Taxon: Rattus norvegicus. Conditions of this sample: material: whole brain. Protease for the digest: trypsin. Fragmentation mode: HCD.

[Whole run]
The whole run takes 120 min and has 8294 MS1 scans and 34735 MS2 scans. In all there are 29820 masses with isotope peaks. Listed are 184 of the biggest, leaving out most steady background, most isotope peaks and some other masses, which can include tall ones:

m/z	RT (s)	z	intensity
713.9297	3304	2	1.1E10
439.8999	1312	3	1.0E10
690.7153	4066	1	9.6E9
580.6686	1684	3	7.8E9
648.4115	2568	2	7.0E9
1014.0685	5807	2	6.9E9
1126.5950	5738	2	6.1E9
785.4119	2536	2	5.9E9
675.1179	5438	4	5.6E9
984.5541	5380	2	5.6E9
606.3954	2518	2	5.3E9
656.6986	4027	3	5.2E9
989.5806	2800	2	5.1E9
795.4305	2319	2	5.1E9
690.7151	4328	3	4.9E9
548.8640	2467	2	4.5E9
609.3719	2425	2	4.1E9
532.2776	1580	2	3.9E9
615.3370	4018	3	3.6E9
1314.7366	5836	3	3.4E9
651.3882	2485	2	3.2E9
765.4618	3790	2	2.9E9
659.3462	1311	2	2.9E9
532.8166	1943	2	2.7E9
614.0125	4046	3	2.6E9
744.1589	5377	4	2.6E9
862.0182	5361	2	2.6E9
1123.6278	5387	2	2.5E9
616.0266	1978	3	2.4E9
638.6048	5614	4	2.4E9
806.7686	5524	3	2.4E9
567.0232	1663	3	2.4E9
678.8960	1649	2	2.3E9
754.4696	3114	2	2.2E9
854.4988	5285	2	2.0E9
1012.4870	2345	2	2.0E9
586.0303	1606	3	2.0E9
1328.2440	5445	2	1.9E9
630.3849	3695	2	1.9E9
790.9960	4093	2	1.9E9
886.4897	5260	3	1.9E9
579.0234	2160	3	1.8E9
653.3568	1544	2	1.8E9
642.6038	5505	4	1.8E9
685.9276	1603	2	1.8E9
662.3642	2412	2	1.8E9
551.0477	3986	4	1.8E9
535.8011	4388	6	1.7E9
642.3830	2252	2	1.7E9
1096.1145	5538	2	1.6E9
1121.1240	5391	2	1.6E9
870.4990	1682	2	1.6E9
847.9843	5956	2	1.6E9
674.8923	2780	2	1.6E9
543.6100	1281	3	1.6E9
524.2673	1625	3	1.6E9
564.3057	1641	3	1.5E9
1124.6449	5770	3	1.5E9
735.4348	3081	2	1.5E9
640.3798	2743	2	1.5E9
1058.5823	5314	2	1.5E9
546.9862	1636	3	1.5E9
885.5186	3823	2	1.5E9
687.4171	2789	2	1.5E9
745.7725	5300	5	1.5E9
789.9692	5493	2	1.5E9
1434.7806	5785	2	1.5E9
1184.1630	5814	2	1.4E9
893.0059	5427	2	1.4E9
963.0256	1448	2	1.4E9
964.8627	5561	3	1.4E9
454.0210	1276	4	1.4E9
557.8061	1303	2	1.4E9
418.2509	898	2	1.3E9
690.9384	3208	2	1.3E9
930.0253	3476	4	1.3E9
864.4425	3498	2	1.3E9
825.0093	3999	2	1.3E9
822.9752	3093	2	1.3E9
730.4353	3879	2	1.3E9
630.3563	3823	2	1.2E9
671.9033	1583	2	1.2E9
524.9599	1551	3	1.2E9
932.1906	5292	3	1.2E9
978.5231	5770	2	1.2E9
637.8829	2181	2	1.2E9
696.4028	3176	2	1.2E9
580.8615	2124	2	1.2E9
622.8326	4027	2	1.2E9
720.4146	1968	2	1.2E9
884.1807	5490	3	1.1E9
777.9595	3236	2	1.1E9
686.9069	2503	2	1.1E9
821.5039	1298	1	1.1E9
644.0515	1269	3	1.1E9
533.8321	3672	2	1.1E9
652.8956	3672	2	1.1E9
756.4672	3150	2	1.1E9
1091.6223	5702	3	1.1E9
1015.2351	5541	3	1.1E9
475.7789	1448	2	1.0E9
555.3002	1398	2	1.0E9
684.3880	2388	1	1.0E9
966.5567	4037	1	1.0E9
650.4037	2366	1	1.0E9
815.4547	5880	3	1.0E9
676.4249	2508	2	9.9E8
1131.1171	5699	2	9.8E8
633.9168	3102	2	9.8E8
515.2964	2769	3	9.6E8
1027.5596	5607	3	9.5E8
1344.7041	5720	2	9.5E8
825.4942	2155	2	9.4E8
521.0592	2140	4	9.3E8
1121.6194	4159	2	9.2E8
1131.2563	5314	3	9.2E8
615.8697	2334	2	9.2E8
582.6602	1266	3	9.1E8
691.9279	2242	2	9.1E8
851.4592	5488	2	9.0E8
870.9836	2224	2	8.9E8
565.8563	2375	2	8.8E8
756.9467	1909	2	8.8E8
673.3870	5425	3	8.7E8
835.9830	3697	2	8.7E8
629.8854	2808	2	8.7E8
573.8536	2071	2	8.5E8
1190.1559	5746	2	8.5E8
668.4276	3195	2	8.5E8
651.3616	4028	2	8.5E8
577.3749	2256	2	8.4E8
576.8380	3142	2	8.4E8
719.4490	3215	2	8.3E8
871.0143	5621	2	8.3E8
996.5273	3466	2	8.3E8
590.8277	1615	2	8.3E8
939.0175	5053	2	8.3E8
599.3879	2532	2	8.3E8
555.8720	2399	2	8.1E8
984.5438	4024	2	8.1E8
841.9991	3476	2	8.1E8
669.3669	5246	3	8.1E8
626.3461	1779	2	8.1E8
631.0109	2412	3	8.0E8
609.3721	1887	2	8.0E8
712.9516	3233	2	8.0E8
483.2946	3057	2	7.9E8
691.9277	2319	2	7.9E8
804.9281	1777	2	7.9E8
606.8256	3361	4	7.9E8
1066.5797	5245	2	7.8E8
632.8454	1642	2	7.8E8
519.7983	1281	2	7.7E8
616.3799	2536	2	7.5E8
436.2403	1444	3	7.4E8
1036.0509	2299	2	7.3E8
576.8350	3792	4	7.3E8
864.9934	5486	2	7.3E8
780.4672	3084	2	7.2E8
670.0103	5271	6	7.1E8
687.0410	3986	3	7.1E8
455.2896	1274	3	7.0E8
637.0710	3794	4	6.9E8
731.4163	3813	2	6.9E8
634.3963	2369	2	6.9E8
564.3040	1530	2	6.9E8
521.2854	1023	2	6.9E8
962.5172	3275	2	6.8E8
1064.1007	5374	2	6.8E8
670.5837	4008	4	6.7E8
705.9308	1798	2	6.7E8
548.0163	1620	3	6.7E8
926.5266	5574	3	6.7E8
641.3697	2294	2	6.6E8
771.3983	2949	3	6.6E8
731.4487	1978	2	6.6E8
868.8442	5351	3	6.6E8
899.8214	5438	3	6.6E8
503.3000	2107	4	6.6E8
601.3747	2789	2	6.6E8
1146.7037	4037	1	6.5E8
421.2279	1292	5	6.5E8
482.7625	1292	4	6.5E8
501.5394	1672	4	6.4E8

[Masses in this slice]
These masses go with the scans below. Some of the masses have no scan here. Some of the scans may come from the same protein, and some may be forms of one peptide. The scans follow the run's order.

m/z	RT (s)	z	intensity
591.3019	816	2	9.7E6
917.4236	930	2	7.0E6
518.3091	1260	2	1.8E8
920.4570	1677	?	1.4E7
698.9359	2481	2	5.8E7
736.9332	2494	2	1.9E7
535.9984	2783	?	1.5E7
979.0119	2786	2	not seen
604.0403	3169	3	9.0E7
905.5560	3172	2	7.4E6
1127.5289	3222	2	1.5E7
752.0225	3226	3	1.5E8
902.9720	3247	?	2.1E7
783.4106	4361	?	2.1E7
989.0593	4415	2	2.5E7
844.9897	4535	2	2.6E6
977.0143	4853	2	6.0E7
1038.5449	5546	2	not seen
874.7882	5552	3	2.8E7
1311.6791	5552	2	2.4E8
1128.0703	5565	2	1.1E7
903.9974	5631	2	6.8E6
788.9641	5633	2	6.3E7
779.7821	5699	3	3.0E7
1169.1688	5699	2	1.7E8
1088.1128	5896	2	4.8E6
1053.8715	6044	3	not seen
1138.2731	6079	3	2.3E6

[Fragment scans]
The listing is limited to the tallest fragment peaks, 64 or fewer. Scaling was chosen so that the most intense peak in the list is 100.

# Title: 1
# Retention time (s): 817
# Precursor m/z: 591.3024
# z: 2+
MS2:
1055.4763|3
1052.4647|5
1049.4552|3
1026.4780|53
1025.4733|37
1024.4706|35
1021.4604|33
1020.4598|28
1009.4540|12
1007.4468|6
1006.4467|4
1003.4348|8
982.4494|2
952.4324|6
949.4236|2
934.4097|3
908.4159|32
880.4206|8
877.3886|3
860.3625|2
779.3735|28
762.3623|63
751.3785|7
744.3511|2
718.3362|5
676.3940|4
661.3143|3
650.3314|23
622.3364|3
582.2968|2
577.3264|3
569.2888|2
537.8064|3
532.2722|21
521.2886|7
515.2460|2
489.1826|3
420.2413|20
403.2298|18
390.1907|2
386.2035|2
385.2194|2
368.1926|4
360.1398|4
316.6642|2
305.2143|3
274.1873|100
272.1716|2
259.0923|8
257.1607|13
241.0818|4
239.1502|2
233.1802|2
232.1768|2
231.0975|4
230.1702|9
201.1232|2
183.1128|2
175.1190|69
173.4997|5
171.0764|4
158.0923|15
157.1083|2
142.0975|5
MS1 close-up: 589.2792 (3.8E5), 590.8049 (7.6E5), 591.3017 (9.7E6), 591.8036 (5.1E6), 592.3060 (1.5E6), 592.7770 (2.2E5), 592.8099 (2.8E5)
First choice: [TMTpro]-DTEEEVR - 0.99
Matched peaks: 175.1190 y1 | 274.1873 y2 | 403.2298 y3 | 532.2722 y4 | 661.3143 y5 | 762.3623 y6 | 420.2413 b1 | 521.2886 b2 | 650.3314 b3 | 779.3735 b4 | 908.4159 b5 | 157.1083 y1-H2O | 158.0923 y1-NH3 | 257.1607 y2-NH3 | 385.2194 y3-H2O | 386.2035 y3-NH3 | 515.2460 y4-NH3 | 744.3511 y6-H2O | 622.3364 a3 | 751.3785 a4 | 880.4206 a5 | 582.2968 parent-H2O++ | 231.0975 internal TE | 241.0818 internal EE-H2O | 259.0923 internal EE | 360.1398 internal TEE | 489.1826 internal TEEE | 305.2143 whole tag

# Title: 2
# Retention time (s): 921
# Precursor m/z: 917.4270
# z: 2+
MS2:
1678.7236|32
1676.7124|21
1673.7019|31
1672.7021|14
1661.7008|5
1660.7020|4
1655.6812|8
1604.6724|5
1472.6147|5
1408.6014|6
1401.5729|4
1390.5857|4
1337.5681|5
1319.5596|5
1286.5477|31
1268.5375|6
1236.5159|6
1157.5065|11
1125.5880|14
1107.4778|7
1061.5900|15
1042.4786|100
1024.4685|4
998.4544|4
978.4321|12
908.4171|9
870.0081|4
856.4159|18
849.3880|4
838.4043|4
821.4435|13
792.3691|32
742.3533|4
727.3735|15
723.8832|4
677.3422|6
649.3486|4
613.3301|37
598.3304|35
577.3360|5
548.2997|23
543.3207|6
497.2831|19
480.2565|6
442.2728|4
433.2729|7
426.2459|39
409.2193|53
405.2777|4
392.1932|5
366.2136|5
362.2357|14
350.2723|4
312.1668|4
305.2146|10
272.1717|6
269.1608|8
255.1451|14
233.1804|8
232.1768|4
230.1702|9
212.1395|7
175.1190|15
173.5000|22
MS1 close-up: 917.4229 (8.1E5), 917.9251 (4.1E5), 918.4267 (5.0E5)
First choice: [TMTpro]-GADEDGEEETAPGPR - 0.99
Matched peaks: 175.1190 y1 | 272.1717 y2 | 426.2459 y4 | 497.2831 y5 | 598.3304 y6 | 727.3735 y7 | 856.4159 y8 | 1042.4786 y10 | 1157.5065 y11 | 1286.5477 y12 | 1401.5729 y13 | 1472.6147 y14 | 362.2357 b1 | 433.2729 b2 | 548.2997 b3 | 677.3422 b4 | 792.3691 b5 | 849.3880 b6 | 978.4321 b7 | 1107.4778 b8 | 1236.5159 b9 | 1337.5681 b10 | 1408.6014 b11 | 255.1451 y2-NH3 | 312.1668 y3-NH3 | 409.2193 y4-NH3 | 480.2565 y5-NH3 | 838.4043 y8-H2O | 1024.4685 y10-H2O | 1268.5375 y12-H2O | 1319.5596 b10-H2O | 1390.5857 b11-H2O | 405.2777 a2 | 649.3486 a4 | 908.4171 parent-H2O++ | 305.2146 whole tag

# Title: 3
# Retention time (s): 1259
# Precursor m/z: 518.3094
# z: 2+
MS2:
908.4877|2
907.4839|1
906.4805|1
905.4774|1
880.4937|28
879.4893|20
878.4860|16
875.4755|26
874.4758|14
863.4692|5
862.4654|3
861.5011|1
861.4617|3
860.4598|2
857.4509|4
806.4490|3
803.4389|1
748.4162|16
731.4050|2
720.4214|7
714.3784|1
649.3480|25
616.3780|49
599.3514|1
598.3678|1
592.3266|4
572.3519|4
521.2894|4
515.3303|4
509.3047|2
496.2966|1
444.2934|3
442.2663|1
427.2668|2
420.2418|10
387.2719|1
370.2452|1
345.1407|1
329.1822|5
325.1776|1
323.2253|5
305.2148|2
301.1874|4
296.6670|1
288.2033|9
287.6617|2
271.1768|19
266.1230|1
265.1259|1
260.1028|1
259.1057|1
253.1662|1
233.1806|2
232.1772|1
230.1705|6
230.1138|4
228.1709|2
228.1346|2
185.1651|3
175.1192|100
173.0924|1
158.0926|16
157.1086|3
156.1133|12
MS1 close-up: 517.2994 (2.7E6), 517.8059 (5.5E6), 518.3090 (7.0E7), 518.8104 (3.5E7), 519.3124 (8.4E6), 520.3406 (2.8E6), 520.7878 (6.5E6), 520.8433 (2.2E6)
First choice: [TMTpro]-DTAGVIR - 0.99
Matched peaks: 175.1192 y1 | 288.2033 y2 | 387.2719 y3 | 444.2934 y4 | 515.3303 y5 | 616.3780 y6 | 420.2418 b1 | 521.2894 b2 | 592.3266 b3 | 649.3480 b4 | 748.4162 b5 | 861.5011 b6 | 157.1086 y1-H2O | 158.0926 y1-NH3 | 271.1768 y2-NH3 | 370.2452 y3-NH3 | 427.2668 y4-NH3 | 598.3678 y6-H2O | 599.3514 y6-NH3 | 720.4214 a5 | 509.3047 parent-H2O++ | 173.0924 internal TA | 228.1346 internal AGV | 230.1138 internal TAG | 329.1822 internal TAGV | 305.2148 whole tag

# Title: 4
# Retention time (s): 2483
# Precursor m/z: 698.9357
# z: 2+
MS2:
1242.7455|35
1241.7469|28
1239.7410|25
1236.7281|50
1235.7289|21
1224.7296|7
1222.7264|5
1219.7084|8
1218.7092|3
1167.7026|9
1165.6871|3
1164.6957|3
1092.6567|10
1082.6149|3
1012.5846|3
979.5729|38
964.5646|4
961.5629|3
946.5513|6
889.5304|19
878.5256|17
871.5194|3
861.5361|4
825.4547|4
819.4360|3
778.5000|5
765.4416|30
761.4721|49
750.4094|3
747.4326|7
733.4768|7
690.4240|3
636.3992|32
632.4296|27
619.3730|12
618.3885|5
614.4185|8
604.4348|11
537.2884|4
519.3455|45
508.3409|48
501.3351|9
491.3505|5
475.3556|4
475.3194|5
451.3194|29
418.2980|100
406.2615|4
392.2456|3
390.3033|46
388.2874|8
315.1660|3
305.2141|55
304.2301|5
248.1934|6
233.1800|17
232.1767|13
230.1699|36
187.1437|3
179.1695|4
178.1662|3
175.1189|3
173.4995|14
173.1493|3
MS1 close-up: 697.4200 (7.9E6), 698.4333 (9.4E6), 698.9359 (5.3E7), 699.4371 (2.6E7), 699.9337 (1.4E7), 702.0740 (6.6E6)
First choice: [TMTpro]-TLIEQGK[TMTpro] - 0.55
Matched peaks: 451.3194 y1 | 508.3409 y2 | 636.3992 y3 | 765.4416 y4 | 878.5256 y5 | 406.2615 b1 | 519.3455 b2 | 632.4296 b3 | 761.4721 b4 | 889.5304 b5 | 946.5513 b6 | 618.3885 y3-H2O | 619.3730 y3-NH3 | 747.4326 y4-H2O | 501.3351 b2-H2O | 614.4185 b3-H2O | 871.5194 b5-H2O | 491.3505 a2 | 604.4348 a3 | 733.4768 a4 | 861.5361 a5 | 690.4240 parent-NH3++ | 305.2141 whole tag

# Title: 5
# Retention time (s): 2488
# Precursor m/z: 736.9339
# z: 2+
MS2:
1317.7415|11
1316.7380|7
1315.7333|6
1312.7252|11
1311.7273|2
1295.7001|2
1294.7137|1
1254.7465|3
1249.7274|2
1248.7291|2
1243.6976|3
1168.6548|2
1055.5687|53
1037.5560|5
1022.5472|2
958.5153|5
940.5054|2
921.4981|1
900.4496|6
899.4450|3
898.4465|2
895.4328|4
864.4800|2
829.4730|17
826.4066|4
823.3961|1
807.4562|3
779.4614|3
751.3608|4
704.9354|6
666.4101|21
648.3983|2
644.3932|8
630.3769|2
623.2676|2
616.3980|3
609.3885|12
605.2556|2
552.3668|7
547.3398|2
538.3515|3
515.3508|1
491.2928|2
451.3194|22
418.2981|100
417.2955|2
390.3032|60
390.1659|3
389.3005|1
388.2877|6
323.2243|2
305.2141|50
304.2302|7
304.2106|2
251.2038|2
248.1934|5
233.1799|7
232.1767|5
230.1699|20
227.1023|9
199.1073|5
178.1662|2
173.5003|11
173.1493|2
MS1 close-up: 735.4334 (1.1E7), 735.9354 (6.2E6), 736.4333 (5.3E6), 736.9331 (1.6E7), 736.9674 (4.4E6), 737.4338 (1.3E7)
First choice: [TMTpro]-IEIM[Oxidation]GSAK[TMTpro] - 0.90
Matched peaks: 451.3194 y1 | 609.3885 y3 | 666.4101 y4 | 1055.5687 y7 | 418.2981 b1 | 547.3398 b2 | 807.4562 b4 | 864.4800 b5 | 1022.5472 b7 | 648.3983 y4-H2O | 1037.5560 y7-H2O | 390.3032 a1 | 779.4614 a4 | 704.9354 parent-CH4SO++ | 390.1659 internal EIM[Oxidation] | 305.2141 whole tag

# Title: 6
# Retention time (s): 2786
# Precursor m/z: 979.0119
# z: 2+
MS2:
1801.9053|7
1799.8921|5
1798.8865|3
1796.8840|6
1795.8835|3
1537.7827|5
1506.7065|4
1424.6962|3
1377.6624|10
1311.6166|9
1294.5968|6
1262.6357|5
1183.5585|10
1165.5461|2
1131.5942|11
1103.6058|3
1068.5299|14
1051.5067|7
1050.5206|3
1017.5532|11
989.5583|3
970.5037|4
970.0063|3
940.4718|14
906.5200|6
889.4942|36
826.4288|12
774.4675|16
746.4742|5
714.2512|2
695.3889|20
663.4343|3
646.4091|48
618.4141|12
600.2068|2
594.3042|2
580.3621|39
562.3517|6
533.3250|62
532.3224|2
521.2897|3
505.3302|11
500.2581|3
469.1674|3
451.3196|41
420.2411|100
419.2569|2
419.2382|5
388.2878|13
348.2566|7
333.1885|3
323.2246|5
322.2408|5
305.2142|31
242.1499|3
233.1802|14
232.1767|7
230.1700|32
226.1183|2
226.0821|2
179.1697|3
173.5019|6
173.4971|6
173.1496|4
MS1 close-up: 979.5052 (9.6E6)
First choice: [TMTpro]-DLIQDQNMDEK[TMTpro] - 0.99
Matched peaks: 451.3196 y1 | 580.3621 y2 | 695.3889 y3 | 826.4288 y4 | 940.4718 y5 | 1068.5299 y6 | 1183.5585 y7 | 1311.6166 y8 | 1424.6962 y9 | 1537.7827 y10 | 420.2411 b1 | 533.3250 b2 | 646.4091 b3 | 774.4675 b4 | 889.4942 b5 | 1017.5532 b6 | 1131.5942 b7 | 1262.6357 b8 | 1377.6624 b9 | 1506.7065 b10 | 562.3517 y2-H2O | 1050.5206 y6-H2O | 1051.5067 y6-NH3 | 1165.5461 y7-H2O | 1294.5968 y8-NH3 | 505.3302 a2 | 618.4141 a3 | 746.4742 a4 | 989.5583 a6 | 1103.6058 a7 | 970.0063 parent-H2O++ | 970.5037 parent-NH3++ | 242.1499 internal IQ | 305.2142 whole tag

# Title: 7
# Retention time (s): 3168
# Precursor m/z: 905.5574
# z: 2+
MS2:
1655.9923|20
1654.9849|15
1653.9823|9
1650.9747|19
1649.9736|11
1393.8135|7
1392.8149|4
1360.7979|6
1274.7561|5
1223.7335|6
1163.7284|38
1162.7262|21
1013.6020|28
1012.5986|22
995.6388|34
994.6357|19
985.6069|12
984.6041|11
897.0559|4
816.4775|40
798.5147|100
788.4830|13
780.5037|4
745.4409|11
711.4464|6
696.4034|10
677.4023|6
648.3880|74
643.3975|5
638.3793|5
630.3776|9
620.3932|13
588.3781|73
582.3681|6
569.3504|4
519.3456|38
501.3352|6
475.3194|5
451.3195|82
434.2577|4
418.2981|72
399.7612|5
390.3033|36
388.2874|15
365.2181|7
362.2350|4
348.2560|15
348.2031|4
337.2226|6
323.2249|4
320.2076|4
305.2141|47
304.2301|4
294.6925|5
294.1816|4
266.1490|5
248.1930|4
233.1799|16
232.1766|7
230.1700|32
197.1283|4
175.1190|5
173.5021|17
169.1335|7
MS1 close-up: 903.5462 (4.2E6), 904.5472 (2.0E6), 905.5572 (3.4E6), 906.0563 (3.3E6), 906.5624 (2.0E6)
First choice: [TMTpro]-LTEPAPVPIHK[TMTpro] - 0.99
Matched peaks: 451.3195 y1 | 588.3781 y2 | 798.5147 y4 | 994.6357 y6 | 1162.7262 y8 | 1392.8149 y10 | 418.2981 b1 | 519.3456 b2 | 648.3880 b3 | 745.4409 b4 | 816.4775 b5 | 1012.5986 b7 | 780.5037 y4-H2O | 501.3352 b2-H2O | 630.3776 b3-H2O | 390.3033 a1 | 620.3932 a3 | 788.4830 a5 | 984.6041 a7 | 169.1335 internal PV-CO | 197.1283 internal PV | 266.1490 internal PAP | 294.1816 internal PVP | 348.2031 internal PIH | 365.2181 internal PAPV | 305.2141 whole tag | 985.6069 a7 isotope | 1013.6020 b7 isotope

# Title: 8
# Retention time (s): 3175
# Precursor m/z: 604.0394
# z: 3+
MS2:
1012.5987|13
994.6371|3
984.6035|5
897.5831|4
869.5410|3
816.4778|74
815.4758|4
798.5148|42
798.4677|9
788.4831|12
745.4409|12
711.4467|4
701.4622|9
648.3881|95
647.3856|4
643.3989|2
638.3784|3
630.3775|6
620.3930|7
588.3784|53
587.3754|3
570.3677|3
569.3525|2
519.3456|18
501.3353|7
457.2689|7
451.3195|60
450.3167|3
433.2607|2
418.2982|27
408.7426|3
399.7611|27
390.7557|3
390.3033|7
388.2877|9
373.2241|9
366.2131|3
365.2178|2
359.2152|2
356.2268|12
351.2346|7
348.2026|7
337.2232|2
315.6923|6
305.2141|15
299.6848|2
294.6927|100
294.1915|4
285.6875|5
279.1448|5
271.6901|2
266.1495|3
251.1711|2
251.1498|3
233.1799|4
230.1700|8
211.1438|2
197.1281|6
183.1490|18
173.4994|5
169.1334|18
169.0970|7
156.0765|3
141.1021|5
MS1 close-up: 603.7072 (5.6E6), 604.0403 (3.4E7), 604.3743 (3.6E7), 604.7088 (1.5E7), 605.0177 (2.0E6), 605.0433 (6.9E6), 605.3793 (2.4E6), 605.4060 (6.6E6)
The same neutral mass as scan 7, at another charge and at about the same time. Recurring here: scan 7's b3, b4, b5, b7, y1, y2, y4 and y6.
First choice: [TMTpro]-LTEPAPVPIHK[TMTpro] - 0.99
Matched peaks: 451.3195 y1 | 588.3784 y2 | 294.6927 y2++ | 701.4622 y3 | 351.2346 y3++ | 798.5148 y4 | 399.7611 y4++ | 897.5831 y5 | 994.6371 y6 | 418.2982 b1 | 519.3456 b2 | 648.3881 b3 | 745.4409 b4 | 816.4778 b5 | 1012.5987 b7 | 570.3677 y2-H2O | 501.3353 b2-H2O | 630.3775 b3-H2O | 798.4677 b5-H2O | 390.3033 a1 | 620.3930 a3 | 788.4831 a5 | 984.6035 a7 | 141.1021 internal PA-CO | 169.0970 internal PA | 169.1334 internal PV-CO | 183.1490 internal PI-CO | 197.1281 internal PV | 211.1438 internal PI | 251.1498 internal IH | 266.1495 internal PAP | 348.2026 internal PIH | 365.2178 internal PAPV | 305.2141 whole tag

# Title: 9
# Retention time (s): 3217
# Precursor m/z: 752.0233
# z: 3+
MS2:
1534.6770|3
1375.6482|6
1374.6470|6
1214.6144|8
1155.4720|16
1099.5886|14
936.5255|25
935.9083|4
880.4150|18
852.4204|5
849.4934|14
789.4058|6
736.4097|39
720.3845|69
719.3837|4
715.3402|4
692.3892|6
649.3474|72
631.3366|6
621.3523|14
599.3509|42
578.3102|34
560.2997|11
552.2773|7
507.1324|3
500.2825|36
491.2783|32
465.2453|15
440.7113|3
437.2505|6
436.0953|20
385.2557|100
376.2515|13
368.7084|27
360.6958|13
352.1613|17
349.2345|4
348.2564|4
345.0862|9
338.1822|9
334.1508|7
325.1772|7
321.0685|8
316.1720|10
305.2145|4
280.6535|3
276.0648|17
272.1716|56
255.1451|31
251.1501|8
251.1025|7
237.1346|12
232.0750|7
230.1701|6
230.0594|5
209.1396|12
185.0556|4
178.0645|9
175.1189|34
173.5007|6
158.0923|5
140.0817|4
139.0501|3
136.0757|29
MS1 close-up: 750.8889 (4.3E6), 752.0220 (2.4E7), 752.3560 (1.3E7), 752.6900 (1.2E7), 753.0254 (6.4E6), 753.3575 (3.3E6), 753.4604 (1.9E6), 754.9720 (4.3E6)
First choice: [TMTpro]-ADSAAC[Carbamidomethyl]C[Carbamidomethyl]DYSLHVDIPR - 0.99
Matched peaks: 175.1189 y1 | 272.1716 y2 | 385.2557 y3 | 500.2825 y4 | 599.3509 y5 | 736.4097 y6 | 368.7084 y6++ | 849.4934 y7 | 936.5255 y8 | 1099.5886 y9 | 1214.6144 y10 | 1374.6470 y11 | 1534.6770 y12 | 376.2515 b1 | 491.2783 b2 | 578.3102 b3 | 649.3474 b4 | 720.3845 b5 | 880.4150 b6 | 1155.4720 b8 | 158.0923 y1-NH3 | 255.1451 y2-NH3 | 719.3837 y6-NH3 | 560.2997 b3-H2O | 631.3366 b4-H2O | 348.2564 a1 | 621.3523 a4 | 692.3892 a5 | 852.4204 a6 | 209.1396 internal HV-CO | 232.0750 internal AC[Carbamidomethyl] | 237.1346 internal HV | 251.1025 internal YS | 251.1501 internal LH | 276.0648 internal C[Carbamidomethyl]D | 321.0685 internal C[Carbamidomethyl]C[Carbamidomethyl] | 338.1822 internal SLH | 352.1613 internal HVD | 436.0953 internal C[Carbamidomethyl]C[Carbamidomethyl]D | 437.2505 internal SLHV | 465.2453 internal LHVD | 507.1324 internal AC[Carbamidomethyl]C[Carbamidomethyl]D | 136.0757 Imm-Y | 305.2145 whole tag | 1375.6482 y11 isotope

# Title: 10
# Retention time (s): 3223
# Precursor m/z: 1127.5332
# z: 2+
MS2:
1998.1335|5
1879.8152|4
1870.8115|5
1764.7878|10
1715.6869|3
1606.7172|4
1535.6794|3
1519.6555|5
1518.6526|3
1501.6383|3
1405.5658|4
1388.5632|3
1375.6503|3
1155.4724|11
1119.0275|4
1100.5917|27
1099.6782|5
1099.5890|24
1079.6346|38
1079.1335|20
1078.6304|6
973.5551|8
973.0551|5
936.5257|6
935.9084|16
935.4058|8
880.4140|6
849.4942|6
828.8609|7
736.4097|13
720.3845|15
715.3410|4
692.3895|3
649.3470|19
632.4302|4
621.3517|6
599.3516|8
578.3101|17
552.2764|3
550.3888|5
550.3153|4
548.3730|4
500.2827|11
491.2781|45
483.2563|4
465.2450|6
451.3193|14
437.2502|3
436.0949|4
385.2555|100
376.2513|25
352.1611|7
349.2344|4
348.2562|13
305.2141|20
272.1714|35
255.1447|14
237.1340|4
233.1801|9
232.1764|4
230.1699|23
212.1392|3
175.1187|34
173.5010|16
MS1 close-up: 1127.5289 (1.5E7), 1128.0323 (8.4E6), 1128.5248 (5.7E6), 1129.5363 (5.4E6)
The same neutral mass as scan 9, at another charge and at about the same time. The peaks in common include scan 9's y2, y3, y4, y5, y6, y7, y8 and y9.
First choice: [TMTpro]-ADSAAC[Carbamidomethyl]C[Carbamidomethyl]DYSLHVDIPR - 0.99
Matched peaks: 175.1187 y1 | 272.1714 y2 | 385.2555 y3 | 500.2827 y4 | 599.3516 y5 | 736.4097 y6 | 849.4942 y7 | 936.5257 y8 | 1099.5890 y9 | 376.2513 b1 | 491.2781 b2 | 578.3101 b3 | 649.3470 b4 | 720.3845 b5 | 880.4140 b6 | 1155.4724 b8 | 1405.5658 b10 | 1518.6526 b11 | 935.4058 b14++ | 255.1447 y2-NH3 | 483.2563 y4-NH3 | 348.2562 a1 | 550.3153 a3 | 621.3517 a4 | 692.3895 a5 | 1119.0275 parent-NH3++ | 237.1340 internal HV | 352.1611 internal HVD | 436.0949 internal C[Carbamidomethyl]C[Carbamidomethyl]D | 437.2502 internal SLHV | 465.2450 internal LHVD | 305.2141 whole tag | 935.9084 b14++ isotope | 1100.5917 y9 isotope | 1519.6555 b11 isotope

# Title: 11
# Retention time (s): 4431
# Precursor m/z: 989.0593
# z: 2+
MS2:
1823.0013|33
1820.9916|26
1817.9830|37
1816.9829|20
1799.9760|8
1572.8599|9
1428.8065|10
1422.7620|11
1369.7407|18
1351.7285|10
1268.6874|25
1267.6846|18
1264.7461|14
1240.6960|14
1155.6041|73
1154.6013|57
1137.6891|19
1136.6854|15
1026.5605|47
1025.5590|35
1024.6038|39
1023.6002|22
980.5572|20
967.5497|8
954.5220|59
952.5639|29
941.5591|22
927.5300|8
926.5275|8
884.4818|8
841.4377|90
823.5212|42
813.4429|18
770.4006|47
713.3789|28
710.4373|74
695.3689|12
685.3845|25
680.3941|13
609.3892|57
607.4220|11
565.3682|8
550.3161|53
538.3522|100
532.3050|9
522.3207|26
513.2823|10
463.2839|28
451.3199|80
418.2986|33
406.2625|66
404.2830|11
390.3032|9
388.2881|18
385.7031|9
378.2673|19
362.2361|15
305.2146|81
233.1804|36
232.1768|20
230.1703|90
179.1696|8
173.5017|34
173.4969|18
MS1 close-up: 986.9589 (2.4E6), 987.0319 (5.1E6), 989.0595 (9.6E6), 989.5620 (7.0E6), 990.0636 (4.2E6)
First choice: [TMTpro]-TGSYGALAEITASK[TMTpro] - 0.99
Matched peaks: 451.3199 y1 | 538.3522 y2 | 609.3892 y3 | 710.4373 y4 | 823.5212 y5 | 952.5639 y6 | 1023.6002 y7 | 1136.6854 y8 | 1264.7461 y10 | 406.2625 b1 | 463.2839 b2 | 550.3161 b3 | 713.3789 b4 | 770.4006 b5 | 841.4377 b6 | 954.5220 b7 | 1025.5590 b8 | 1154.6013 b9 | 1267.6846 b10 | 532.3050 b3-H2O | 695.3689 b4-H2O | 378.2673 a1 | 522.3207 a3 | 685.3845 a4 | 813.4429 a6 | 926.5275 a7 | 980.5572 parent-NH3++ | 305.2146 whole tag | 927.5300 a7 isotope | 1137.6891 y8 isotope | 1155.6041 b9 isotope | 1268.6874 b10 isotope

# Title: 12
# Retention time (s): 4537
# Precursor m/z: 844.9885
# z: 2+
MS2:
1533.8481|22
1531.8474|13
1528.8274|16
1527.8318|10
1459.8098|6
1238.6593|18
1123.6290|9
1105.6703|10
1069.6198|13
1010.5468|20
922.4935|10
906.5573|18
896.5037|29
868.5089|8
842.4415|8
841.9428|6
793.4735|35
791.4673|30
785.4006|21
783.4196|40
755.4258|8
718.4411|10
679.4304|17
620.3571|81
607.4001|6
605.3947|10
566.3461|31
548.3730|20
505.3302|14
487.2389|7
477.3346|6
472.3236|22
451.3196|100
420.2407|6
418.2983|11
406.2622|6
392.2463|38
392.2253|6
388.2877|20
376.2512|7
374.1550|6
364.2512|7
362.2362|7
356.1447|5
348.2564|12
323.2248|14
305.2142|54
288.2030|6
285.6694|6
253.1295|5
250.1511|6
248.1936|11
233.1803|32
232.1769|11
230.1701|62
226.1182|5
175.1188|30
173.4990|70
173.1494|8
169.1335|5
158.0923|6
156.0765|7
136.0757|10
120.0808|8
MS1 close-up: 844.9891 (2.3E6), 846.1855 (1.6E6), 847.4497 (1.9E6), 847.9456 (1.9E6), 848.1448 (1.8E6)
First choice: [TMTpro]-SLDYLNLDK[TMTpro] - 0.99
Matched peaks: 451.3196 y1 | 566.3461 y2 | 679.4304 y3 | 793.4735 y4 | 906.5573 y5 | 1069.6198 y6 | 392.2463 b1 | 505.3302 b2 | 620.3571 b3 | 783.4196 b4 | 896.5037 b5 | 1010.5468 b6 | 1123.6290 b7 | 1238.6593 b8 | 364.2512 a1 | 477.3346 a2 | 755.4258 a4 | 868.5089 a5 | 136.0757 Imm-Y | 305.2142 whole tag

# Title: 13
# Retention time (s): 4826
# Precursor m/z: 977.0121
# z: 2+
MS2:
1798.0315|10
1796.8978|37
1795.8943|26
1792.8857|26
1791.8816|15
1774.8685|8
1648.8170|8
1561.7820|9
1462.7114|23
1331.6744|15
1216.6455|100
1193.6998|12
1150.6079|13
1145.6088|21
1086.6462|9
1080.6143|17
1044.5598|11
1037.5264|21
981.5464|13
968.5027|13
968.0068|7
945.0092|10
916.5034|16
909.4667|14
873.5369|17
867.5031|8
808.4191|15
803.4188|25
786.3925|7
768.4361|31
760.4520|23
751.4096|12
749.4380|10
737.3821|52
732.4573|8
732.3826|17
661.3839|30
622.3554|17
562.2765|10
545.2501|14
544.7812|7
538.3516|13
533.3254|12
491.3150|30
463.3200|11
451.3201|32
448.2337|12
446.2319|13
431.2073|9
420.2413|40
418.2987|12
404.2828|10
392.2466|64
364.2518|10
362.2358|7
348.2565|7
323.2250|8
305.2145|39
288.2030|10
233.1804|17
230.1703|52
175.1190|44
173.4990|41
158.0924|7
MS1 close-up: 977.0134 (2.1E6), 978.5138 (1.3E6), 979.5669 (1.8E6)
First choice: [TMTpro]-SVMDATQIAGLNC[Carbamidomethyl]LR - 0.99
Matched peaks: 175.1190 y1 | 288.2030 y2 | 448.2337 y3 | 562.2765 y4 | 732.3826 y6 | 803.4188 y7 | 916.5034 y8 | 1044.5598 y9 | 1145.6088 y10 | 1216.6455 y11 | 1331.6744 y12 | 1462.7114 y13 | 1561.7820 y14 | 392.2466 b1 | 491.3150 b2 | 622.3554 b3 | 737.3821 b4 | 808.4191 b5 | 909.4667 b6 | 1037.5264 b7 | 1150.6079 b8 | 158.0924 y1-NH3 | 431.2073 y3-NH3 | 545.2501 y4-NH3 | 786.3925 y7-NH3 | 364.2518 a1 | 463.3200 a2 | 968.0068 parent-H2O++ | 968.5027 parent-NH3++ | 305.2145 whole tag

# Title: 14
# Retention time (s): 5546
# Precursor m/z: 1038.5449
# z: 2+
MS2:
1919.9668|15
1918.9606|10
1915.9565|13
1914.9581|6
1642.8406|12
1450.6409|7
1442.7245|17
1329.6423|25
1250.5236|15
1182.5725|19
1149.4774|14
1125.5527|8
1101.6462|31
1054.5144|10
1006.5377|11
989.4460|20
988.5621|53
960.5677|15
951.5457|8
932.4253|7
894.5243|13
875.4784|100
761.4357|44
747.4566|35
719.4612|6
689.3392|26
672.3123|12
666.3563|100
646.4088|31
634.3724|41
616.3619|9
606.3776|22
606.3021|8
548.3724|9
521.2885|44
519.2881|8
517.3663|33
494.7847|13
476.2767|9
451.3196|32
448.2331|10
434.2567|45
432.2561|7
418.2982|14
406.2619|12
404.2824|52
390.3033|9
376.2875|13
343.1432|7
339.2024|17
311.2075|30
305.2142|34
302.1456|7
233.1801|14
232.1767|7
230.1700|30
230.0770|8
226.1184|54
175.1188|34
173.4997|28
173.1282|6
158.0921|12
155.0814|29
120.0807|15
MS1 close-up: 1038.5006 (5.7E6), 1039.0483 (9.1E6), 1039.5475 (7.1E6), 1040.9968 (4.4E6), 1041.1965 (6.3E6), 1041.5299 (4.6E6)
First choice: [TMTpro]-ESIIFGASSVDFSLSGR - 0.99
Matched peaks: 175.1188 y1 | 432.2561 y4 | 519.2881 y5 | 666.3563 y6 | 1054.5144 y10 | 1125.5527 y11 | 1182.5725 y12 | 1329.6423 y13 | 1442.7245 y14 | 1642.8406 y16 | 434.2567 b1 | 521.2885 b2 | 634.3724 b3 | 747.4566 b4 | 894.5243 b5 | 951.5457 b6 | 158.0921 y1-NH3 | 302.1456 y3-NH3 | 616.3619 b3-H2O | 406.2619 a1 | 606.3776 a3 | 719.4612 a4 | 120.0807 Imm-F | 305.2142 whole tag

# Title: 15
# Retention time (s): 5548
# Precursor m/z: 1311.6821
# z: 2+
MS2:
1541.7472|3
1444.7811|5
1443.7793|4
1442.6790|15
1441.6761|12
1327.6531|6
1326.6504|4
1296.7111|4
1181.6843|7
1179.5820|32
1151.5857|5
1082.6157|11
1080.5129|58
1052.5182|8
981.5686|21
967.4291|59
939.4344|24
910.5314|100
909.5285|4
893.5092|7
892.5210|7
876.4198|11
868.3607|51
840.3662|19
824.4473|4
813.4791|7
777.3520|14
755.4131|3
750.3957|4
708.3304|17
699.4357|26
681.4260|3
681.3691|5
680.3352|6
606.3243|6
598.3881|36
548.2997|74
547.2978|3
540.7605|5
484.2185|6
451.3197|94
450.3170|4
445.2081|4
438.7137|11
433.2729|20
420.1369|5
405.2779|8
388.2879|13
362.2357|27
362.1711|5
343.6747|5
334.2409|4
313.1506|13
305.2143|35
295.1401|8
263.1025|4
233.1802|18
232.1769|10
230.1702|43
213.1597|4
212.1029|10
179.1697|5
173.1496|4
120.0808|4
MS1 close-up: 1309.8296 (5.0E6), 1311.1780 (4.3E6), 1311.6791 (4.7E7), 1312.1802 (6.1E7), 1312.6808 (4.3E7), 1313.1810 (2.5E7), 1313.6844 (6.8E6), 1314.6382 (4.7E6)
First choice: [TMTpro]-GADC[Carbamidomethyl]C[Carbamidomethyl]VLVFDVTAPNTFK[TMTpro] - 0.99
Matched peaks: 451.3197 y1 | 598.3881 y2 | 699.4357 y3 | 813.4791 y4 | 910.5314 y5 | 981.5686 y6 | 1082.6157 y7 | 1181.6843 y8 | 1296.7111 y9 | 1443.7793 y10 | 362.2357 b1 | 433.2729 b2 | 548.2997 b3 | 708.3304 b4 | 868.3607 b5 | 967.4291 b6 | 1080.5129 b7 | 1179.5820 b8 | 1326.6504 b9 | 1441.6761 b10 | 681.4260 y3-H2O | 892.5210 y5-H2O | 893.5092 y5-NH3 | 334.2409 a1 | 405.2779 a2 | 680.3352 a4 | 840.3662 a5 | 939.4344 a6 | 1052.5182 a7 | 1151.5857 a8 | 212.1029 internal PN | 213.1597 internal VL | 263.1025 internal FD | 295.1401 internal PNT-H2O | 313.1506 internal PNT | 362.1711 internal VFD | 420.1369 internal C[Carbamidomethyl]C[Carbamidomethyl]V | 120.0808 Imm-F | 305.2143 whole tag | 1327.6531 b9 isotope | 1442.6790 b10 isotope | 1444.7811 y10 isotope

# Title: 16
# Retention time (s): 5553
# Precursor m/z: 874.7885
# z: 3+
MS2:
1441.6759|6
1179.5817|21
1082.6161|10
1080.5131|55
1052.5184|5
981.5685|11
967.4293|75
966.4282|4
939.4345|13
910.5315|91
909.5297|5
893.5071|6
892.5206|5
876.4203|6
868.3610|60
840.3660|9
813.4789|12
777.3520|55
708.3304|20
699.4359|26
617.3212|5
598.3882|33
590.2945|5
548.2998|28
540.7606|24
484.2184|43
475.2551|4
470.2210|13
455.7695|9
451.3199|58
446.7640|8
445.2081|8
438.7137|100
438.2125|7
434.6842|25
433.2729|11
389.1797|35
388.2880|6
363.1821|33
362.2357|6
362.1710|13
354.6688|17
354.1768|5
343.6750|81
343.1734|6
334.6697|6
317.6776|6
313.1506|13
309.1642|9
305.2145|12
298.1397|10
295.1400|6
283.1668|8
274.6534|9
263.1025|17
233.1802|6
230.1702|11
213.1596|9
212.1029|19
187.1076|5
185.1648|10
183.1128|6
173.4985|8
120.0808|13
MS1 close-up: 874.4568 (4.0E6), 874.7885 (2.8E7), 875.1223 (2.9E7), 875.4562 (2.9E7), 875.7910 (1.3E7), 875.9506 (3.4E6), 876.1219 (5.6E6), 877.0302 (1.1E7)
Same neutral mass as scan 15, in a different charge state and at about the same time. Shared peaks include that scan's b10, y1, y2, y3, y4, y5, y6 and y7.
First choice: [TMTpro]-GADC[Carbamidomethyl]C[Carbamidomethyl]VLVFDVTAPNTFK[TMTpro] - 0.99
Matched peaks: 451.3199 y1 | 598.3882 y2 | 699.4359 y3 | 813.4789 y4 | 910.5315 y5 | 455.7695 y5++ | 981.5685 y6 | 1082.6161 y7 | 362.2357 b1 | 433.2729 b2 | 548.2998 b3 | 708.3304 b4 | 868.3610 b5 | 967.4293 b6 | 1080.5131 b7 | 1179.5817 b8 | 1441.6759 b10 | 892.5206 y5-H2O | 893.5071 y5-NH3 | 446.7640 y5-H2O++ | 840.3660 a5 | 939.4345 a6 | 1052.5184 a7 | 185.1648 internal VL-CO | 212.1029 internal PN | 213.1596 internal VL | 263.1025 internal FD | 295.1400 internal PNT-H2O | 313.1506 internal PNT | 362.1710 internal VFD | 475.2551 internal LVFD | 120.0808 Imm-F | 305.2145 whole tag

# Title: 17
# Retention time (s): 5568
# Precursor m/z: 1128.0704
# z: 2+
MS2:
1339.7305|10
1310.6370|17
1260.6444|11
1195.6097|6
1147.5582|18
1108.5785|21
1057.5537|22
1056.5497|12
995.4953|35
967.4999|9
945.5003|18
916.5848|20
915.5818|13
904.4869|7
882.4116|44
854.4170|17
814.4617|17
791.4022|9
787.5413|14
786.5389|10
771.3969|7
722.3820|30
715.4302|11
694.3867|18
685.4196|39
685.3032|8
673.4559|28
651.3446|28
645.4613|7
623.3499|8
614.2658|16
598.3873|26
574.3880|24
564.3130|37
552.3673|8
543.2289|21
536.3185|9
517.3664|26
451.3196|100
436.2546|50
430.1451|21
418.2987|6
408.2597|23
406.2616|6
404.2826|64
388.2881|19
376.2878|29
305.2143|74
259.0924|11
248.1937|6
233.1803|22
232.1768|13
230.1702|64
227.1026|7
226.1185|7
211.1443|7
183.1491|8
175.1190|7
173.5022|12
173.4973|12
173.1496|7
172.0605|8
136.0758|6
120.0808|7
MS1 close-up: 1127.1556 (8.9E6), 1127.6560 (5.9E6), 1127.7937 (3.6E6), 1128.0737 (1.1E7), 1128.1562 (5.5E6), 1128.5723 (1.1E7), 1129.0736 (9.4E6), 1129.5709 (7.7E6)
First choice: [TMTpro]-MQSAC[Carbamidomethyl]LLSDMESFK[TMTpro] - 0.99
Matched peaks: 451.3196 y1 | 598.3873 y2 | 685.4196 y3 | 814.4617 y4 | 945.5003 y5 | 1147.5582 y7 | 1260.6444 y8 | 436.2546 b1 | 564.3130 b2 | 651.3446 b3 | 722.3820 b4 | 882.4116 b5 | 995.4953 b6 | 1108.5785 b7 | 1195.6097 b8 | 1310.6370 b9 | 408.2597 a1 | 536.3185 a2 | 623.3499 a3 | 694.3867 a4 | 854.4170 a5 | 967.4999 a6 | 120.0808 Imm-F | 305.2143 whole tag
Likely also present: [TMTpro]-VIGVLEPLAPEDYTK[TMTpro] (2+), giving 517.3664 b2 | 552.3673 y2 | 574.3880 b3 | 673.4559 b4 | 715.4302 y3 | 786.5389 b5 | 915.5818 b6 | 1056.5497 y6

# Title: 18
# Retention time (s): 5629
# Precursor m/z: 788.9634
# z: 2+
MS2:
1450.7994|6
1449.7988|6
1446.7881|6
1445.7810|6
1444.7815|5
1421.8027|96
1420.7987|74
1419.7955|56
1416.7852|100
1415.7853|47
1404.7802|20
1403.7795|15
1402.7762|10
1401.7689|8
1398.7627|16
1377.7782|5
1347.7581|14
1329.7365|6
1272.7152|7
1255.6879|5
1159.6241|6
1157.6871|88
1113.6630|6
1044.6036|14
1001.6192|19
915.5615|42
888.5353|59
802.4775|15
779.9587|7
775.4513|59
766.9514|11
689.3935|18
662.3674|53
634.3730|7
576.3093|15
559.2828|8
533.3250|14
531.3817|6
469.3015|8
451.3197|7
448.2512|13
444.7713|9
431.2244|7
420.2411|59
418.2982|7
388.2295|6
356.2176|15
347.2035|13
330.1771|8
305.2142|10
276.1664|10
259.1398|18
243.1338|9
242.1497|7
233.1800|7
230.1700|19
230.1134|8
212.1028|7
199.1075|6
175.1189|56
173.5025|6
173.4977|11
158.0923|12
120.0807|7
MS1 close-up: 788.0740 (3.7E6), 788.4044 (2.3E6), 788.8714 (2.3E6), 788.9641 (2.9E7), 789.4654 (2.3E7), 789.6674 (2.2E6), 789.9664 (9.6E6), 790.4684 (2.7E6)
First choice: [TMTpro]-DLELLIQTATR - 0.99
Matched peaks: 175.1189 y1 | 276.1664 y2 | 347.2035 y3 | 448.2512 y4 | 576.3093 y5 | 689.3935 y6 | 802.4775 y7 | 915.5615 y8 | 1044.6036 y9 | 1157.6871 y10 | 420.2411 b1 | 533.3250 b2 | 662.3674 b3 | 775.4513 b4 | 888.5353 b5 | 1001.6192 b6 | 158.0923 y1-NH3 | 259.1398 y2-NH3 | 330.1771 y3-NH3 | 431.2244 y4-NH3 | 559.2828 y5-NH3 | 634.3730 a3 | 779.9587 parent-H2O++ | 212.1028 internal QT-H2O | 230.1134 internal QT | 242.1497 internal IQ | 243.1338 internal LE | 356.2176 internal LEL | 469.3015 internal LELL | 305.2142 whole tag

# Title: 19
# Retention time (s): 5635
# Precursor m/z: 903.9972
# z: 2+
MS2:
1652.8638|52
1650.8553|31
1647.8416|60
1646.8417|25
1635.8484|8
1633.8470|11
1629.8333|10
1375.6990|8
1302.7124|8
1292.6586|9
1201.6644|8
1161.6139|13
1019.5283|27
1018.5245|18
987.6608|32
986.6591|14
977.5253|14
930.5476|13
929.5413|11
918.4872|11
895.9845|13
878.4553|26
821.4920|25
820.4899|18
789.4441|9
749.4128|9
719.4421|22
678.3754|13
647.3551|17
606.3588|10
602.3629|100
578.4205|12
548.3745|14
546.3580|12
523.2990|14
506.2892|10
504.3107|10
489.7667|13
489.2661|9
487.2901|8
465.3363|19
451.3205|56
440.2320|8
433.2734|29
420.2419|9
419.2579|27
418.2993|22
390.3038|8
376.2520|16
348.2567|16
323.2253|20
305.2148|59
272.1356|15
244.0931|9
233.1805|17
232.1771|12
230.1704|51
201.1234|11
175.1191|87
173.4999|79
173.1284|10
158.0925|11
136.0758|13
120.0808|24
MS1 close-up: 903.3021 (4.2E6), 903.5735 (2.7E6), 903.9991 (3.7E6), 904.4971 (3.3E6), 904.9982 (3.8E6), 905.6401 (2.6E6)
First choice: [TMTpro]-NSTAAEVIDSLINR - 0.99
Matched peaks: 175.1191 y1 | 602.3629 y5 | 929.5413 y8 | 419.2579 b1 | 506.2892 b2 | 678.3754 b4 | 749.4128 b5 | 878.4553 b6 | 977.5253 b7 | 1292.6586 b10 | 158.0925 y1-NH3 | 272.1356 y2-NH3 | 489.2661 b2-NH3 | 305.2148 whole tag
Likely also present: [TMTpro]-QLQDELEMLVER (2+), giving 546.3580 b2 | 647.3551 y5 | 789.4441 b4 | 918.4872 b5 | 1018.5245 y8

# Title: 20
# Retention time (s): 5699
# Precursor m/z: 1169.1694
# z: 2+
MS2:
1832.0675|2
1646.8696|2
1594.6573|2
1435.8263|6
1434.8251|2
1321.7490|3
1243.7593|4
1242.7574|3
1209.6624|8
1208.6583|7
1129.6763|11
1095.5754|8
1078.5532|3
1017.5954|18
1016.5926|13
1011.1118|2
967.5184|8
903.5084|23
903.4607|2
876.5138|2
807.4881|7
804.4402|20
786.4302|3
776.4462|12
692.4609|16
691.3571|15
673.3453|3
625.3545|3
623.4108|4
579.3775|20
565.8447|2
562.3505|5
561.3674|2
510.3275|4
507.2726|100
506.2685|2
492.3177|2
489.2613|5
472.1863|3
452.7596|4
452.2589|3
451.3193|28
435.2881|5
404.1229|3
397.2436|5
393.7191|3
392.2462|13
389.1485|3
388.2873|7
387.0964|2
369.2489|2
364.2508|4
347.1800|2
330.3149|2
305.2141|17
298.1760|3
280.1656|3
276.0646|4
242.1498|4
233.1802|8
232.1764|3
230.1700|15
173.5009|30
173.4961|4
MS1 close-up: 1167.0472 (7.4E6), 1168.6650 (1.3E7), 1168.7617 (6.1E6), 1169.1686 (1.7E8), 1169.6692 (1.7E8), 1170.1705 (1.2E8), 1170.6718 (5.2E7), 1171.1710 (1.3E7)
First choice: [TMTpro]-SDPSIVLLLQC[Carbamidomethyl]DIQK[TMTpro] - 0.99
Matched peaks: 451.3193 y1 | 579.3775 y2 | 692.4609 y3 | 807.4881 y4 | 967.5184 y5 | 1095.5754 y6 | 1208.6583 y7 | 1321.7490 y8 | 1434.8251 y9 | 392.2462 b1 | 507.2726 b2 | 691.3571 b4 | 804.4402 b5 | 903.5084 b6 | 1016.5926 b7 | 1129.6763 b8 | 1242.7574 b9 | 561.3674 y2-H2O | 562.3505 y2-NH3 | 1078.5532 y6-NH3 | 489.2613 b2-H2O | 673.3453 b4-H2O | 786.4302 b5-H2O | 364.2508 a1 | 776.4462 a5 | 242.1498 internal LQ | 276.0646 internal C[Carbamidomethyl]D | 280.1656 internal PSI-H2O | 298.1760 internal PSI | 389.1485 internal C[Carbamidomethyl]DI | 397.2436 internal PSIV | 404.1229 internal QC[Carbamidomethyl]D | 510.3275 internal PSIVL | 623.4108 internal PSIVLL | 305.2141 whole tag | 1209.6624 y7 isotope | 1243.7593 b9 isotope

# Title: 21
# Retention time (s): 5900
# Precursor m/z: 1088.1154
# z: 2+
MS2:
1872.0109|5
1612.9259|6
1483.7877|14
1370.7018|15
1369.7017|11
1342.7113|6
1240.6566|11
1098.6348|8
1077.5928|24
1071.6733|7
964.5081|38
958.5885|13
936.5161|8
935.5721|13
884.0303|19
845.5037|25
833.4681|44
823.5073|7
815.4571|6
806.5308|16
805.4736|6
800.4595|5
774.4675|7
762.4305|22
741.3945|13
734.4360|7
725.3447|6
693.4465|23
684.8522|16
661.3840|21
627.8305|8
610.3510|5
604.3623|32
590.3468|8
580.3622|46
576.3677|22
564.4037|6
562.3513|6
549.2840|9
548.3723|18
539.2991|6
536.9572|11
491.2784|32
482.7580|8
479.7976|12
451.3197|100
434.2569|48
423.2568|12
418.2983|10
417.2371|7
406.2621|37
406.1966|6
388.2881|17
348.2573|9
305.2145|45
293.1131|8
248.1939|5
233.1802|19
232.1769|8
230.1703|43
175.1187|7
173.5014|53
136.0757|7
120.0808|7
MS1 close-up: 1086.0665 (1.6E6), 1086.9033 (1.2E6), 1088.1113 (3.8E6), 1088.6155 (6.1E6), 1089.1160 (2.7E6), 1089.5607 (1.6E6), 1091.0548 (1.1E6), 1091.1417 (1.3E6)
First choice: [TMTpro]-EGLGTAMLYELIEK[TMTpro] - 0.99
Matched peaks: 451.3197 y1 | 580.3622 y2 | 693.4465 y3 | 806.5308 y4 | 935.5721 y5 | 1098.6348 y6 | 434.2569 b1 | 491.2784 b2 | 604.3623 b3 | 661.3840 b4 | 762.4305 b5 | 833.4681 b6 | 964.5081 b7 | 1077.5928 b8 | 1240.6566 b9 | 1369.7017 b10 | 562.3513 y2-H2O | 815.4571 b6-H2O | 406.2621 a1 | 576.3677 a3 | 734.4360 a5 | 805.4736 a6 | 936.5161 a7 | 293.1131 internal YE | 406.1966 internal LYE | 136.0757 Imm-Y | 305.2145 whole tag | 1370.7018 b10 isotope

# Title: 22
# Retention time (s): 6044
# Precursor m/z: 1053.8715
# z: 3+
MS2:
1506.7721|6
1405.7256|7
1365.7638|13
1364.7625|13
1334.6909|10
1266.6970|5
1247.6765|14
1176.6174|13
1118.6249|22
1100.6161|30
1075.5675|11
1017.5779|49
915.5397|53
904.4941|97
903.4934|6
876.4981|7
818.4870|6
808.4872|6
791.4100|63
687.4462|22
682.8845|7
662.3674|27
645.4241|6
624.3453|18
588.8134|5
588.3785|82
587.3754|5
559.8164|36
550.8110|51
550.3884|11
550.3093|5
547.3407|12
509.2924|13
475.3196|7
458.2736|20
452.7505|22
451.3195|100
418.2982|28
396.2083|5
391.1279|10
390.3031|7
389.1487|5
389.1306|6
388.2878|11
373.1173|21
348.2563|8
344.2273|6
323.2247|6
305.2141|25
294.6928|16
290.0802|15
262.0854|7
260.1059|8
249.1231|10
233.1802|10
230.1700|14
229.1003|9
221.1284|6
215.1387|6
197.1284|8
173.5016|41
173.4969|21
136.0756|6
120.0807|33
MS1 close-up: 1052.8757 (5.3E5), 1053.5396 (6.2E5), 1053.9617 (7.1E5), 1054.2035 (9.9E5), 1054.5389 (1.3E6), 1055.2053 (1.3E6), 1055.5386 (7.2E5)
First choice: [TMTpro]-IEDELITFVC[Carbamidomethyl]ETASATC[Carbamidomethyl]PMVHK[TMTpro] - 0.99
Matched peaks: 451.3195 y1 | 588.3785 y2 | 294.6928 y2++ | 687.4462 y3 | 344.2273 y3++ | 818.4870 y4 | 915.5397 y5 | 458.2736 y5++ | 1075.5675 y6 | 1176.6174 y7 | 588.8134 y7++ | 1334.6909 y9 | 1405.7256 y10 | 1506.7721 y11 | 418.2982 b1 | 547.3407 b2 | 662.3674 b3 | 791.4100 b4 | 904.4941 b5 | 1017.5779 b6 | 1118.6249 b7 | 1364.7625 b9 | 1100.6161 b7-H2O | 390.3031 a1 | 876.4981 a5 | 197.1284 internal IT-H2O | 215.1387 internal IT | 221.1284 internal TF-CO | 229.1003 internal PM | 249.1231 internal TF | 260.1059 internal VC[Carbamidomethyl] | 262.0854 internal TC[Carbamidomethyl] | 290.0802 internal C[Carbamidomethyl]E | 373.1173 internal C[Carbamidomethyl]ET-H2O | 389.1306 internal C[Carbamidomethyl]PM | 389.1487 internal VC[Carbamidomethyl]E | 391.1279 internal C[Carbamidomethyl]ET | 120.0807 Imm-F | 305.2141 whole tag | 1365.7638 b9 isotope

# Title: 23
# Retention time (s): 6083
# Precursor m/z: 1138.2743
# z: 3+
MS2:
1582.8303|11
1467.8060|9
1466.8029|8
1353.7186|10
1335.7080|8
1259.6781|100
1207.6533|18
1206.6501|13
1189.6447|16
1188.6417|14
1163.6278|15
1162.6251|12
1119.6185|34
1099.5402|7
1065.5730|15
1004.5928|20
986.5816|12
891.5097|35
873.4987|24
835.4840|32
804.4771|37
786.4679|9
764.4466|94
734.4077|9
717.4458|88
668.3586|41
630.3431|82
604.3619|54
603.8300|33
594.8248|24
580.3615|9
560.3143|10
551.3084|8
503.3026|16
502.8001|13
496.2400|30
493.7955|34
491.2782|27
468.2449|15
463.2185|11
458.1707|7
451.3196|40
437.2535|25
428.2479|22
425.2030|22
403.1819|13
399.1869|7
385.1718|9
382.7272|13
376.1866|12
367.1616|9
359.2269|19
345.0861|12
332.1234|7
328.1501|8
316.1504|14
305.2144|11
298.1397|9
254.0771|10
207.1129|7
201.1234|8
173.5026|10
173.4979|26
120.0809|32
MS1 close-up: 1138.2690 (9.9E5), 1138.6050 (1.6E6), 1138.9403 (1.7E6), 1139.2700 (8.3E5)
First choice: [TMTpro]-GELLSSLDSFLDC[Carbamidomethyl]SLVLPPTEAPSEK[TMTpro] - 0.99
Matched peaks: 451.3196 y1 | 580.3615 y2 | 764.4466 y4 | 382.7272 y4++ | 835.4840 y5 | 1065.5730 y7 | 1162.6251 y8 | 1259.6781 y9 | 630.3431 y9++ | 491.2782 b2 | 604.3619 b3 | 717.4458 b4 | 804.4771 b5 | 891.5097 b6 | 1004.5928 b7 | 1119.6185 b8 | 1206.6501 b9 | 1353.7186 b10 | 1466.8029 b11 | 786.4679 b5-H2O | 873.4987 b6-H2O | 986.5816 b7-H2O | 1188.6417 b9-H2O | 1335.7080 b10-H2O | 201.1234 internal LS | 298.1397 internal EAP | 316.1504 internal SLD | 328.1501 internal PTE | 376.1866 internal FLD | 385.1718 internal EAPS | 399.1869 internal PTEA | 403.1819 internal SSLD | 425.2030 internal PPTE | 463.2185 internal LDSF | 496.2400 internal PPTEA | 120.0809 Imm-F | 305.2144 whole tag | 1163.6278 y8 isotope | 1189.6447 b9-H2O isotope | 1207.6533 b9 isotope | 1467.8060 b11 isotope

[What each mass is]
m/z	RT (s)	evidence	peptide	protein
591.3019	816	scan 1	[TMTpro]-DTEEEVR	Ryr2
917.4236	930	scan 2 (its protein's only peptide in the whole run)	[TMTpro]-GADEDGEEETAPGPR	Ttyh3 (rests on one peptide)
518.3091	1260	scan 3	[TMTpro]-DTAGVIR	Ppp1r12a
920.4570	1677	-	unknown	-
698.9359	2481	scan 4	[TMTpro]-TLIEQGK[TMTpro] (uncertain)	-
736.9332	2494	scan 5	[TMTpro]-IEIM[Oxidation]GSAK[TMTpro]	Ryr2
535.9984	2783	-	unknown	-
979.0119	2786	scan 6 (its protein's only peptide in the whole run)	[TMTpro]-DLIQDQNMDEK[TMTpro]	Pnn (rests on one peptide)
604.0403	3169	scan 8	[TMTpro]-LTEPAPVPIHK[TMTpro]	Rab3gap1
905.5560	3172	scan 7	[TMTpro]-LTEPAPVPIHK[TMTpro]	Rab3gap1
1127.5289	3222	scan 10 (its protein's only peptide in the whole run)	[TMTpro]-ADSAAC[Carbamidomethyl]C[Carbamidomethyl]DYSLHVDIPR	Dpysl4 (rests on one peptide)
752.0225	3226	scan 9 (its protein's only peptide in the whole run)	[TMTpro]-ADSAAC[Carbamidomethyl]C[Carbamidomethyl]DYSLHVDIPR	Dpysl4 (rests on one peptide)
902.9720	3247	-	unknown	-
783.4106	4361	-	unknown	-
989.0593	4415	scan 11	[TMTpro]-TGSYGALAEITASK[TMTpro]	Ppp1r12a
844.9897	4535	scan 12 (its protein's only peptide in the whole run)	[TMTpro]-SLDYLNLDK[TMTpro]	Macir (rests on one peptide)
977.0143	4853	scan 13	[TMTpro]-SVMDATQIAGLNC[Carbamidomethyl]LR	Hspa4
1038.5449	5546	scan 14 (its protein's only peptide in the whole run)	[TMTpro]-ESIIFGASSVDFSLSGR	Gnb5 (rests on one peptide)
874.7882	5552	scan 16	[TMTpro]-GADC[Carbamidomethyl]C[Carbamidomethyl]VLVFDVTAPNTFK[TMTpro]	Rab7a
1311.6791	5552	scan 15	[TMTpro]-GADC[Carbamidomethyl]C[Carbamidomethyl]VLVFDVTAPNTFK[TMTpro]	Rab7a
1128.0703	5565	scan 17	[TMTpro]-MQSAC[Carbamidomethyl]LLSDMESFK[TMTpro]	Rab3gap1
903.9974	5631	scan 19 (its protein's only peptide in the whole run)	[TMTpro]-NSTAAEVIDSLINR	Myo9a (rests on one peptide)
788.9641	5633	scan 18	[TMTpro]-DLELLIQTATR	Nucb1
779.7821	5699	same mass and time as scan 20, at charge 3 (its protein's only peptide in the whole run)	[TMTpro]-SDPSIVLLLQC[Carbamidomethyl]DIQK[TMTpro]	Vsnl1 (rests on one peptide)
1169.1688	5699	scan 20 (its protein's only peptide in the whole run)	[TMTpro]-SDPSIVLLLQC[Carbamidomethyl]DIQK[TMTpro]	Vsnl1 (rests on one peptide)
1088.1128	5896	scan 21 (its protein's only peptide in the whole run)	[TMTpro]-EGLGTAMLYELIEK[TMTpro]	Rnf25 (rests on one peptide)
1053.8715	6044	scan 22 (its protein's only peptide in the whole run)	[TMTpro]-IEDELITFVC[Carbamidomethyl]ETASATC[Carbamidomethyl]PMVHK[TMTpro]	Col14a1 (rests on one peptide)
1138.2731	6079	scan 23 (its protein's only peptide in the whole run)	[TMTpro]-GELLSSLDSFLDC[Carbamidomethyl]SLVLPPTEAPSEK[TMTpro]	Slc4a1 (rests on one peptide)

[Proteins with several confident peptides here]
- Scans 1 and 5: 2 peptides of Ryanodine receptor 2 (Ryr2, B0LPN4). These scans cover residues 3492-3498 and 4124-4131 of its 4955 residues.
- Scans 3 and 11: 2 peptides of Protein phosphatase 1 regulatory subunit 12A (Ppp1r12a, Q10728). These scans cover residues 443-456 and 463-469 of its 1032 residues.
- Scans 7, 8 and 17: 2 peptides of Rab3 GTPase-activating protein catalytic subunit (Fragments) (Rab3gap1, P69735). These scans cover residues 161-171 and 468-481 of its 775 residues.